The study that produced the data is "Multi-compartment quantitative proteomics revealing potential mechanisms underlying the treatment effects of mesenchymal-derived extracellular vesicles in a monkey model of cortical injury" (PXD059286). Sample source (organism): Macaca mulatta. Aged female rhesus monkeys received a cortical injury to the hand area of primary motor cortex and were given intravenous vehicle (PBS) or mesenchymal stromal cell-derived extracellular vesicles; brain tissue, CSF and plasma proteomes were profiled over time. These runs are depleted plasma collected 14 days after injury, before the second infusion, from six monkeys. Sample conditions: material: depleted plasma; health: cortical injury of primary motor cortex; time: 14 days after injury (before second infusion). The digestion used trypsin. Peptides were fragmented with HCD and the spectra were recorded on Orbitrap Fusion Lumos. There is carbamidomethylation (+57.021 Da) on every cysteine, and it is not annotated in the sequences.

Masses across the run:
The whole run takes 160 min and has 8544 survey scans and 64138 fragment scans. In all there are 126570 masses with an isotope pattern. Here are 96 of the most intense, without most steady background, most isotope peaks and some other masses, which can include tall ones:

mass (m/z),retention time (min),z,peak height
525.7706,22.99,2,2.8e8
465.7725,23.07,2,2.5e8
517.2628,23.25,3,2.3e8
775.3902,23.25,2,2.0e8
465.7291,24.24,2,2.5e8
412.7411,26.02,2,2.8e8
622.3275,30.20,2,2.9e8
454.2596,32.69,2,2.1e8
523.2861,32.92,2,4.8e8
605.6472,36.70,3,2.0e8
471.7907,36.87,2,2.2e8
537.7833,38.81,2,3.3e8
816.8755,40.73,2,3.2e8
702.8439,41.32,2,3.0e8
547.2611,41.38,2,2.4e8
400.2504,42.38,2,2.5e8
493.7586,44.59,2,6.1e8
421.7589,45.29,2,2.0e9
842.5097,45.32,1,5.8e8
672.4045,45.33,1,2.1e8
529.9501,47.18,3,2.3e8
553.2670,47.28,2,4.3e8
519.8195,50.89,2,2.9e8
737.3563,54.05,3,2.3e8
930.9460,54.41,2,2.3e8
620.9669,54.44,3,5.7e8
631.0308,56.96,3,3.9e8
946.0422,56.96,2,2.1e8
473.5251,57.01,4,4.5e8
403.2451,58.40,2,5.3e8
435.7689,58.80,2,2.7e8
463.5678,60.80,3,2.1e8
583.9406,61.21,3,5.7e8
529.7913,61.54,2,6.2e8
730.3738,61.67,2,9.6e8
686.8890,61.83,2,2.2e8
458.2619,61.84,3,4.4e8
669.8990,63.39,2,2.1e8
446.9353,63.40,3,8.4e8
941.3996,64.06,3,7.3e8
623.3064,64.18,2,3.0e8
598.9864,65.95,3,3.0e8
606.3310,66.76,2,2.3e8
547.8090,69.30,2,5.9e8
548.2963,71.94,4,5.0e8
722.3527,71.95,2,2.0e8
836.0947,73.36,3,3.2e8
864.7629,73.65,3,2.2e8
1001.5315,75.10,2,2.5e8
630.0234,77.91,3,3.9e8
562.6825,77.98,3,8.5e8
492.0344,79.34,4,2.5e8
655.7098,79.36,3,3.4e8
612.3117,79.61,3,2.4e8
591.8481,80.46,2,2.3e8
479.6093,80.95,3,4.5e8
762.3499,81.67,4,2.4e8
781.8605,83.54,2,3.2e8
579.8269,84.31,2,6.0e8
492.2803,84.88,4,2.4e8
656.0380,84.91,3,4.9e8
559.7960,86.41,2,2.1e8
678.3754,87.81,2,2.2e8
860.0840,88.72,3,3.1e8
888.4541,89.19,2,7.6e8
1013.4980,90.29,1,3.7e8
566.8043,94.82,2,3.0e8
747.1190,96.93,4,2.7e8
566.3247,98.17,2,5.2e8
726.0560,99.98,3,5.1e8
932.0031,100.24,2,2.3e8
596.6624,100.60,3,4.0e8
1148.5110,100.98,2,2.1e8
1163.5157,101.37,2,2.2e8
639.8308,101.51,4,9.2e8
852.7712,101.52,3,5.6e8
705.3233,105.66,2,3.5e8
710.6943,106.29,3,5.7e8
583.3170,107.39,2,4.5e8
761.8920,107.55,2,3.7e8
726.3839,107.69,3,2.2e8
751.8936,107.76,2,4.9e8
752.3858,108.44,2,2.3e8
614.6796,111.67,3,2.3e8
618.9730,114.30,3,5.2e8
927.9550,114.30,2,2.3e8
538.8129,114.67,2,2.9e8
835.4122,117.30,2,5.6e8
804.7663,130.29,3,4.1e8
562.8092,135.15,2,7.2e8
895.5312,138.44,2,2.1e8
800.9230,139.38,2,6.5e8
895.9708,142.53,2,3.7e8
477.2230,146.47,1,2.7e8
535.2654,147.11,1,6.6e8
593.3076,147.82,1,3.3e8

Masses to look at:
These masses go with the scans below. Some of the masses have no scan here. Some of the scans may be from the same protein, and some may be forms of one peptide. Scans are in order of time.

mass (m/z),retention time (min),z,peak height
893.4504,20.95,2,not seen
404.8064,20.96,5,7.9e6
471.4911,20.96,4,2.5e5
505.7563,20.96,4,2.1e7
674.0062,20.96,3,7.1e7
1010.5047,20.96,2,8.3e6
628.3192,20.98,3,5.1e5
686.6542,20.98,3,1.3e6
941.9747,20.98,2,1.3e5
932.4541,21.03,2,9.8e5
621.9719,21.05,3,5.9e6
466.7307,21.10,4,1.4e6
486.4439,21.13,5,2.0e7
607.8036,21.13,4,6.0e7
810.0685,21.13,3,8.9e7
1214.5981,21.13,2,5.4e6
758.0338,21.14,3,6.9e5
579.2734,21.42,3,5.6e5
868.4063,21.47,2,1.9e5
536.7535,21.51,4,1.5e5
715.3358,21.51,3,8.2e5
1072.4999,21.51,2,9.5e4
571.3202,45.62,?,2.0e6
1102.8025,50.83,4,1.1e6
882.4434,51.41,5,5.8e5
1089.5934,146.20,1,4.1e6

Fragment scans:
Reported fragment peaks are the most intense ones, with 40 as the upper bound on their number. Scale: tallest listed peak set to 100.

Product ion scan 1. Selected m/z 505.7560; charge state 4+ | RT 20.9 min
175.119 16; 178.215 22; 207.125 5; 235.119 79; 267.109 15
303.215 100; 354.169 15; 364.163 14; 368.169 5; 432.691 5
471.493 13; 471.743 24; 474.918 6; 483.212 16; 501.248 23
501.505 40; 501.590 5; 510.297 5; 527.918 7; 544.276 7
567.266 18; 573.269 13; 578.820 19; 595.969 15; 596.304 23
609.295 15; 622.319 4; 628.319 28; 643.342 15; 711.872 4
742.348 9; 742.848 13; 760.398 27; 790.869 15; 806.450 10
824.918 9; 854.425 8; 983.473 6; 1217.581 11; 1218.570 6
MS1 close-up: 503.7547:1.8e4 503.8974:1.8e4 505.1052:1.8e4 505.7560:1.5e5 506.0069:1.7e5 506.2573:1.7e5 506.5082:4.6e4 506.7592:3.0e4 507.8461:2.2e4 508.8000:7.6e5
Best candidate: HPHEPHEHGRPPPPDKR
Conf.: 99%
Source protein: Histidine-rich glycoprotein (EGK_11809, G7MJ28)
Assigned peaks: y2 = 303.215, b2 = 235.119, parent-NH3^4 = 501.505, y16^3 = 628.319, y13^2 = 760.398, y16^4+i = 471.743, y15^3+i = 596.304, y10^2 = 578.820, b4-H2O = 483.212, y1 = 175.119, internal HE = 267.109, y11^2 = 643.342, y15^3 = 595.969, b3-H2O = 354.169, internal PHE = 364.163, b15^3 = 573.269, y16^4 = 471.493, y7 = 806.450, y14^2 = 824.918, y12^3 = 474.918, b7^2 = 432.691, a2 = 207.125, b6^2 = 368.169, y12^2 = 711.872

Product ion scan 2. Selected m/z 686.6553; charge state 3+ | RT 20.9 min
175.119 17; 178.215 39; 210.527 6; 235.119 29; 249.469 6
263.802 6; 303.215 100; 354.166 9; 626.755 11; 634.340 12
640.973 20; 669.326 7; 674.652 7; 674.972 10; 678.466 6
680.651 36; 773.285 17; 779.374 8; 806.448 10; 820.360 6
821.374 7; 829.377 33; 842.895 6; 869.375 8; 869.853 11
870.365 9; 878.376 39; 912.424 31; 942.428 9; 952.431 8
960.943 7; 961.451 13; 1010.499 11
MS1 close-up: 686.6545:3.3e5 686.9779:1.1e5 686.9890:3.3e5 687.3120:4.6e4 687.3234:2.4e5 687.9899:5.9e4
Best candidate: HPHEPHEHGRPPPPDKR with a calcium ion in place of two protons (+37.947 Da); the site is not settled
Conf.: 40%
Competing matches: something unlisted (confidence 60%)
Source protein: Histidine-rich glycoprotein (EGK_11809, G7MJ28), if the peptide is right
Assigned peaks: y2 = 303.215, b15^2 = 878.376, parent-H2O^3 = 680.651, y15^2 = 912.424, b2 = 235.119, y16^3 = 640.973, y1 = 175.119, y16^2+i = 961.451, b10^2 = 626.755, b15-NH3^2 = 869.853, y7 = 806.448, b16^2 = 942.428, b3-H2O = 354.166, y13^2 = 779.374, y16-NH3^2 = 952.431, b15-H2O^2 = 869.375, y16^2 = 960.943

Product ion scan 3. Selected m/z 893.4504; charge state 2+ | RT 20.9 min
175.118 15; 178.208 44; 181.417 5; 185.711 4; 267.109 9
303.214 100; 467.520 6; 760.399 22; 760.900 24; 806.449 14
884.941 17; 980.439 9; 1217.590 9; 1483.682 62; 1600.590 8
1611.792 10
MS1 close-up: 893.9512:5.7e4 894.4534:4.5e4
Compared with scan 1, this peptide measures about 234.11 Da lighter. Shared peaks include scan 1's y1, y2, y7 and y13^2.
Best candidate: HEPHEHGRPPPPDKR
Conf.: 85%
Competing matches: something unlisted (confidence 15%)
Source protein: Histidine-rich glycoprotein (EGK_11809, G7MJ28)
Assigned peaks: y2 = 303.214, b13 = 1483.682, y13^2+i = 760.900, y13^2 = 760.399, parent-NH3^2 = 884.941, y1 = 175.118, y7 = 806.449, b14 = 1611.792, b8 = 980.439, b2 = 267.109

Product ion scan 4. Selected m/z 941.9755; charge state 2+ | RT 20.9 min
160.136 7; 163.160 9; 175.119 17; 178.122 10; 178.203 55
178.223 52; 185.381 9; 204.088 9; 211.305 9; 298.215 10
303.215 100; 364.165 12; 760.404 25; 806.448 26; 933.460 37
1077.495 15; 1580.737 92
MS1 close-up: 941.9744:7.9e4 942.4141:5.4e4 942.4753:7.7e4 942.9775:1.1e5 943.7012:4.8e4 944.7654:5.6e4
Against scan 3, this peptide measures about 97.05 Da heavier. Shared peaks include that scan's y1, y2, y7 and y13^2. Moved by the same mass: scan 3's b2 to 364.165 (b3 here), b8 to 1077.495 (b9 here), b13 to 1580.737 (b14 here).
Best candidate: PHEPHEHGRPPPPDKR
Conf.: 90%
Source protein: Histidine-rich glycoprotein (EGK_11809, G7MJ28)
Assigned peaks: y2 = 303.215, b14 = 1580.737, parent-NH3^2 = 933.460, y7 = 806.448, y13^2 = 760.404, y1 = 175.119, b9 = 1077.495, b3 = 364.165

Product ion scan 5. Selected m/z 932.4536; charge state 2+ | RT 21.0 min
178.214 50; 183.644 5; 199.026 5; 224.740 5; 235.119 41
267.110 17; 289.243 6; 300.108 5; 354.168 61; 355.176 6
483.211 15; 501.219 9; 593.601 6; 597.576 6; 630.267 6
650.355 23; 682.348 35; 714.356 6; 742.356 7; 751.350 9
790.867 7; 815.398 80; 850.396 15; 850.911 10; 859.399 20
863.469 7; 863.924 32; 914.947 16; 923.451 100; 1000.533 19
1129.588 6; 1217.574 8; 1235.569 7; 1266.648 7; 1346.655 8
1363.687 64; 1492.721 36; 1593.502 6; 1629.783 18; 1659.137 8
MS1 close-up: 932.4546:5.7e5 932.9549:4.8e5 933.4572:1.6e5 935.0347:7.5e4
Relative to scan 1, the neutral mass is about 156.10 Da lighter. Shared peaks include that scan's b2. Shifted by that mass, divided by the ion's charge: that scan's y7 to 650.355 (y6 here), y13^2 to 682.348 (y12^2 here).
Best candidate: HPHEPHEHGRPPPPDK
Conf.: 99%
Source protein: Histidine-rich glycoprotein (EGK_11809, G7MJ28)
Assigned peaks: parent-H2O^2 = 923.451, y14^2 = 815.398, y12 = 1363.687, b3-H2O = 354.168, b2 = 235.119, y13 = 1492.721, y12^2 = 682.348, y15^2 = 863.924, y6 = 650.355, b15^2 = 859.399, y9 = 1000.533, y14 = 1629.783, internal HE = 267.110, b4-H2O = 483.211, b15-H2O^2 = 850.396, b4 = 501.219, y12-NH3 = 1346.655, y8 = 863.469, y11 = 1266.648, y10 = 1129.588

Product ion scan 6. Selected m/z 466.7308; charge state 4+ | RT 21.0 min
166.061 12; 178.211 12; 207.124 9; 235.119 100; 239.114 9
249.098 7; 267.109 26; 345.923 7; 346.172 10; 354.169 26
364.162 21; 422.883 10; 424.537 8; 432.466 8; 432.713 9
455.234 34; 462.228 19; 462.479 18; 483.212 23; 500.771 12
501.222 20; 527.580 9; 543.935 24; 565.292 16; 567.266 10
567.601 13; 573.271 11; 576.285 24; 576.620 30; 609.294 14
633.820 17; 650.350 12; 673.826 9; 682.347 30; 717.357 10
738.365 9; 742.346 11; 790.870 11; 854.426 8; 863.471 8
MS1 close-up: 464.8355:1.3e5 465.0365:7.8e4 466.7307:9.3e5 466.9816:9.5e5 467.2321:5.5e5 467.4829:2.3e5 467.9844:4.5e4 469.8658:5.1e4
The same neutral mass as scan 5, at another charge and at about the same time. Recurring here: that scan's b2, b4, y6, y8 and y12^2.
Best candidate: HPHEPHEHGRPPPPDK
Conf.: 99%
Source protein: Histidine-rich glycoprotein (EGK_11809, G7MJ28)
Assigned peaks: b2 = 235.119, y12^3 = 455.234, y15^3+i = 576.620, y12^2 = 682.347, b3-H2O = 354.169, internal HE = 267.109, y15^3 = 576.285, y14^3 = 543.935, b4-H2O = 483.212, internal PHE = 364.162, b4 = 501.222, parent-H2O^4 = 462.228, parent-NH3^4 = 462.479, y11^2 = 633.820, y10^2 = 565.292, y9^2 = 500.771, y6 = 650.350, b15^3 = 573.271, y11^3 = 422.883, a2 = 207.124, y15^4+i = 432.713, internal HE-CO = 239.114, y8 = 863.471, y15^4 = 432.466, internal HE-H2O = 249.098

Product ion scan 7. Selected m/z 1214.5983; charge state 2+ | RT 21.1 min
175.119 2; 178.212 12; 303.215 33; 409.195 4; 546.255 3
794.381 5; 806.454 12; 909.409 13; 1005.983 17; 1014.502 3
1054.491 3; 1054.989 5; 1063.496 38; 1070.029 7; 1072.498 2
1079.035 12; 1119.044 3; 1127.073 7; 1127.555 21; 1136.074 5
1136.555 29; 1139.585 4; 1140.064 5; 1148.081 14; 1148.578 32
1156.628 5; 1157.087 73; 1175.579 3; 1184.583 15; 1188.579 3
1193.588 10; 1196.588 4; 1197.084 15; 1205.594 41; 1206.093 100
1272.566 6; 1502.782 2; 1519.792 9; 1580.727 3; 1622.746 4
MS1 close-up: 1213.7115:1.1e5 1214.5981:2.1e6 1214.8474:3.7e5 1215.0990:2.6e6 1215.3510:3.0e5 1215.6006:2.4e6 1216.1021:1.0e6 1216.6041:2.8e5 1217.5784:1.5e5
Relative to scan 1, the neutral mass is about 408.19 Da heavier. The peaks in common include that scan's y1, y2 and y7.
Best candidate: DHRHPHEPHEHGRPPPPDKR
Conf.: 90%
Source protein: Histidine-rich glycoprotein (EGK_11809, G7MJ28)
Assigned peaks: parent-NH3^2 = 1206.093, y19^2 = 1157.087, parent-H2O^2 = 1205.594, b18^2 = 1063.496, y2 = 303.215, y19-NH3^2 = 1148.578, b17^2 = 1005.983, y19-H2O^2 = 1148.081, b7 = 909.409, y7 = 806.454, y13 = 1519.792, b10 = 1272.566, b18-NH3^2 = 1054.989, y10 = 1156.628, b13 = 1622.746, b3 = 409.195, b18-H2O^2 = 1054.491, b4 = 546.255, y1 = 175.119

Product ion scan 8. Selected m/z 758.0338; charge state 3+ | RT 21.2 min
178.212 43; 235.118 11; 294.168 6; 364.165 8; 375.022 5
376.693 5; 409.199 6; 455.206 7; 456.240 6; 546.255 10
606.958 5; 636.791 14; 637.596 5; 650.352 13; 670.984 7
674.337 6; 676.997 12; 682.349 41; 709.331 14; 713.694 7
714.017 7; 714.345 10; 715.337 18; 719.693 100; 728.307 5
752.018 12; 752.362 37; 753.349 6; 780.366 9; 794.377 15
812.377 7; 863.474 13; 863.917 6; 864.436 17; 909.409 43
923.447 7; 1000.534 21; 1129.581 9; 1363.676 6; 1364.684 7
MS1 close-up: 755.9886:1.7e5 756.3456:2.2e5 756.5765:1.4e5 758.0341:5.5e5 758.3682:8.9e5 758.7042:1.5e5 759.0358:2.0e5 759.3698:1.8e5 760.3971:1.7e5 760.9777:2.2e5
Relative to scan 7, the neutral mass is about 156.10 Da lighter. The peaks in common include scan 7's b3, b4 and b7. Moved by the same mass: that scan's y7 to 650.352 (y6 here), y10 to 1000.534 (y9 here), y13 to 1363.676 (y12 here).
Best candidate: DHRHPHEPHEHGRPPPPDK
Conf.: 99%
Source protein: Histidine-rich glycoprotein (EGK_11809, G7MJ28)
Assigned peaks: y18^3 = 719.693, b7 = 909.409, y12^2 = 682.349, parent-NH3^3 = 752.362, y9 = 1000.534, b10^2 = 636.791, y6 = 650.352, y8 = 863.474, internal HP = 235.118, internal PHEHGR = 714.345, b4 = 546.255, y10 = 1129.581, b6 = 780.366, internal PHE = 364.165, b7^2 = 455.206, y12+i = 1364.684, y16-H2O^2 = 923.447, b3 = 409.199, y15^2 = 863.917, y12 = 1363.676, internal HR = 294.168, y4 = 456.240

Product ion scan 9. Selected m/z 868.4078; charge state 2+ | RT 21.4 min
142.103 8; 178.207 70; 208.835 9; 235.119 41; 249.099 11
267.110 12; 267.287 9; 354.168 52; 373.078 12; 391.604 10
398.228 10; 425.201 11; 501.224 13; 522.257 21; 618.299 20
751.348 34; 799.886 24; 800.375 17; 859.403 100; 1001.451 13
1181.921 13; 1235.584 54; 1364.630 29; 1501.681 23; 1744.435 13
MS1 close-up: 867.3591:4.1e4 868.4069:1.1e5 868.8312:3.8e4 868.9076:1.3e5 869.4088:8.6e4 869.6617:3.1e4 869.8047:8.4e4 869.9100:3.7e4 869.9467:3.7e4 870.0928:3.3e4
Against scan 5, the neutral mass is about 128.09 Da lighter. The peaks in common include that scan's b2 and b4. Moved by the same mass, divided by the ion's charge: that scan's y6 to 522.257 (y5 here), y12 to 1235.584 (y11 here), y12^2 to 618.299 (y11^2 here), y13 to 1364.630 (y12 here), y14 to 1501.681 (y13 here).
Best candidate: HPHEPHEHGRPPPPD
Conf.: 99%
Source protein: Histidine-rich glycoprotein (EGK_11809, G7MJ28)
Assigned peaks: parent-H2O^2 = 859.403, y11 = 1235.584, b3-H2O = 354.168, b2 = 235.119, y13^2 = 751.348, y12 = 1364.630, y14^2 = 799.886, y13 = 1501.681, y5 = 522.257, y11^2 = 618.299, b8 = 1001.451, b4 = 501.224, internal HE = 267.110, y4 = 425.201, internal HE-H2O = 249.099

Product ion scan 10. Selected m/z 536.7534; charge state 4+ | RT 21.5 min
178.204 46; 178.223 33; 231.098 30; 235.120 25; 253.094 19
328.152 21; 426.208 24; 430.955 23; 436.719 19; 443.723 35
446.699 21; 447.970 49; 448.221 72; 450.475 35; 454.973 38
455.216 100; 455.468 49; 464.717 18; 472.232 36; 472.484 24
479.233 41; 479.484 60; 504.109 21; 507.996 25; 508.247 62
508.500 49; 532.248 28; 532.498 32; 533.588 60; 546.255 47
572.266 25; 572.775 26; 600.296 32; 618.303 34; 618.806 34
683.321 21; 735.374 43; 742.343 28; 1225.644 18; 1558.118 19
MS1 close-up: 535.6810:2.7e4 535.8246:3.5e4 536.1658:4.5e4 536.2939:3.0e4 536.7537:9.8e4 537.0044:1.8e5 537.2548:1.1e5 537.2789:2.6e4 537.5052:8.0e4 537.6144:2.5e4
Relative to scan 8, the neutral mass is about 128.10 Da lighter. The peaks in common include that scan's b4. Moved by the same mass, divided by the ion's charge: that scan's y4 to 328.152 (y3 here), y8 to 735.374 (y7 here), y12^2 to 618.303 (y11^2 here).
Best candidate: DHRHPHEPHEHGRPPPPD
Conf.: 90%
Source protein: Histidine-rich glycoprotein (EGK_11809, G7MJ28)
Assigned peaks: y14^3 = 533.588, b4 = 546.255, y7 = 735.374, y11^2+i = 618.806, y11^2 = 618.303, parent-NH3^4 = 532.498, y2 = 231.098, parent-H2O^4 = 532.248, y13-H2O^2 = 742.343, b9^2 = 572.266, y17^4 = 507.996, b7-NH3^2 = 446.699, y3 = 328.152, b2 = 253.094, y8^2 = 436.719

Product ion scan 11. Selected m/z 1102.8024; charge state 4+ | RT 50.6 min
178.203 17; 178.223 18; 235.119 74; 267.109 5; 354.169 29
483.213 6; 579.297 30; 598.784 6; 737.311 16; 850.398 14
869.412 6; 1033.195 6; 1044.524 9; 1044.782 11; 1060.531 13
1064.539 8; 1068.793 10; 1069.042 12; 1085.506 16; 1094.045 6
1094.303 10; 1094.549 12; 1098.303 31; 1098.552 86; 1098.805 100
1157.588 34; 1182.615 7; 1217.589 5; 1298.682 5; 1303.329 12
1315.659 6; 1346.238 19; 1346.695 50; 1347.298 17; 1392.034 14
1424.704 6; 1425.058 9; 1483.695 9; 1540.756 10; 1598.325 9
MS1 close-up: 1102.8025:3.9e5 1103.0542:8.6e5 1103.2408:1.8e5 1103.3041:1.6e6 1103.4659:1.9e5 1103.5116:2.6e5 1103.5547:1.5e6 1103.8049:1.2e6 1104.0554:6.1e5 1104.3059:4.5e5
Relative to scan 6, this peptide measures about 2544.29 Da heavier. The peaks in common include that scan's b2. Shifted by that mass, divided by the ion's charge: that scan's y12^3 to 1303.329 (y35^3 here), y14^3 to 1392.034 (y37^3 here).
Best candidate: HPHEPHEHGRPPPPDKRDHLHGPPLPQGTPPLLPMSCSR
Conf.: 60%
Competing matches: something unlisted (confidence 40%)
Source protein: Histidine-rich glycoprotein (EGK_11809, G7MJ28), if the peptide is right
Assigned peaks: parent-NH3^4+i = 1098.805, parent-NH3^4 = 1098.552, b2 = 235.119, y10 = 1157.588, parent-H2O^4 = 1098.303, y10^2 = 579.297, b3-H2O = 354.169, y6 = 737.311, y37^3 = 1392.034, y7 = 850.398, y9 = 1060.531, y35^3 = 1303.329, y20-H2O^2 = 1069.042, y14 = 1540.756, b10-H2O^2 = 598.784, y28^3 = 1033.195, y12 = 1315.659, b4-H2O = 483.213, internal HE = 267.109

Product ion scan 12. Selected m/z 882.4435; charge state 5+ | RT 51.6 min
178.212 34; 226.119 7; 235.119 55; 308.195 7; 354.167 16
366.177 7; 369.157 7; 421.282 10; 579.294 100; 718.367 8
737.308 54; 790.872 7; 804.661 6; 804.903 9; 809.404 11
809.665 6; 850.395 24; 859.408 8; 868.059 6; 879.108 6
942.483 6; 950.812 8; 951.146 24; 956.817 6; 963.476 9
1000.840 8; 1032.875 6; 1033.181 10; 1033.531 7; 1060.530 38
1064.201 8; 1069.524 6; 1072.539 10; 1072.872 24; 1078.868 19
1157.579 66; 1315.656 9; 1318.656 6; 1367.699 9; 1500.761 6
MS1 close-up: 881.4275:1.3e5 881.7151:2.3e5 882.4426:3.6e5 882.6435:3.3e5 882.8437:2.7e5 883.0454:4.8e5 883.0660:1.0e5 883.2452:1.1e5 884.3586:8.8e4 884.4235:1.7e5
Best candidate: HPHEPHEHGRPPPPDKRDHLHGPPLPQGTPPLLPMSCSR
Conf.: 90%
Source protein: Histidine-rich glycoprotein (EGK_11809, G7MJ28)
Assigned peaks: y10^2 = 579.294, y10 = 1157.579, b2 = 235.119, y6 = 737.308, y9 = 1060.530, y7 = 850.395, b3-H2O = 354.167, internal PPLL = 421.282, y8 = 963.476, y12 = 1315.656, b15^2 = 859.408, y27^3 = 1000.840, internal DHL = 366.177, internal PPL = 308.195, y6^2 = 369.157, internal PQ = 226.119, y27^2 = 1500.761, b25^3 = 956.817

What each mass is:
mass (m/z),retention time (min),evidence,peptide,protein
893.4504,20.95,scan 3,HEPHEHGRPPPPDKR,Histidine-rich glycoprotein (G7MJ28)
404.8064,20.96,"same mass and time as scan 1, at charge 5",HPHEPHEHGRPPPPDKR,Histidine-rich glycoprotein (G7MJ28)
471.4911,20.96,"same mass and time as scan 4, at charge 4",PHEPHEHGRPPPPDKR,Histidine-rich glycoprotein (G7MJ28)
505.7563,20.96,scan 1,HPHEPHEHGRPPPPDKR,Histidine-rich glycoprotein (G7MJ28)
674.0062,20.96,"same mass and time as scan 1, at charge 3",HPHEPHEHGRPPPPDKR,Histidine-rich glycoprotein (G7MJ28)
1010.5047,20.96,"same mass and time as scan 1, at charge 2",HPHEPHEHGRPPPPDKR,Histidine-rich glycoprotein (G7MJ28)
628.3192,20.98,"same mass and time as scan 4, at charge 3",PHEPHEHGRPPPPDKR,Histidine-rich glycoprotein (G7MJ28)
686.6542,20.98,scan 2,HPHEPHEHGRPPPPDKR + a calcium ion in place of two protons (+37.947 Da) (site open) (only a guess),"Histidine-rich glycoprotein (G7MJ28), if the peptide is right"
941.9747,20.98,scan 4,PHEPHEHGRPPPPDKR,Histidine-rich glycoprotein (G7MJ28)
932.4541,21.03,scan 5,HPHEPHEHGRPPPPDK,Histidine-rich glycoprotein (G7MJ28)
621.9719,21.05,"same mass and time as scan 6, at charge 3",HPHEPHEHGRPPPPDK,Histidine-rich glycoprotein (G7MJ28)
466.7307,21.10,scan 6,HPHEPHEHGRPPPPDK,Histidine-rich glycoprotein (G7MJ28)
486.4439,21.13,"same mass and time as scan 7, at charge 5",DHRHPHEPHEHGRPPPPDKR,Histidine-rich glycoprotein (G7MJ28)
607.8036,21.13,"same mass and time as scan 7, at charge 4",DHRHPHEPHEHGRPPPPDKR,Histidine-rich glycoprotein (G7MJ28)
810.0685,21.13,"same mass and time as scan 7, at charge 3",DHRHPHEPHEHGRPPPPDKR,Histidine-rich glycoprotein (G7MJ28)
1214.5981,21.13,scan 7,DHRHPHEPHEHGRPPPPDKR,Histidine-rich glycoprotein (G7MJ28)
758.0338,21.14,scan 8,DHRHPHEPHEHGRPPPPDK,Histidine-rich glycoprotein (G7MJ28)
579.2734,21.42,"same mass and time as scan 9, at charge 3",HPHEPHEHGRPPPPD,Histidine-rich glycoprotein (G7MJ28)
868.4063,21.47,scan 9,HPHEPHEHGRPPPPD,Histidine-rich glycoprotein (G7MJ28)
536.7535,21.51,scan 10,DHRHPHEPHEHGRPPPPD,Histidine-rich glycoprotein (G7MJ28)
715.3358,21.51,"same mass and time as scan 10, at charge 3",DHRHPHEPHEHGRPPPPD,Histidine-rich glycoprotein (G7MJ28)
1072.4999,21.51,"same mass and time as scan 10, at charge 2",DHRHPHEPHEHGRPPPPD,Histidine-rich glycoprotein (G7MJ28)
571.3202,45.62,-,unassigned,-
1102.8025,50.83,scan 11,HPHEPHEHGRPPPPDKRDHLHGPPLPQGTPPLLPMSCSR (uncertain),"Histidine-rich glycoprotein (G7MJ28), if the peptide is right"
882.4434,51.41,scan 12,HPHEPHEHGRPPPPDKRDHLHGPPLPQGTPPLLPMSCSR,Histidine-rich glycoprotein (G7MJ28)
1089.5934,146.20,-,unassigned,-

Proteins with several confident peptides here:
- Scans 1, 3, 4, 5, 6, 7, 8, 9, 10 and 12: 9 peptides of Histidine-rich glycoprotein (EGK_11809, G7MJ28). These scans cover residues 286-327 of its 520 residues. Scans 2 and 11 may belong here too.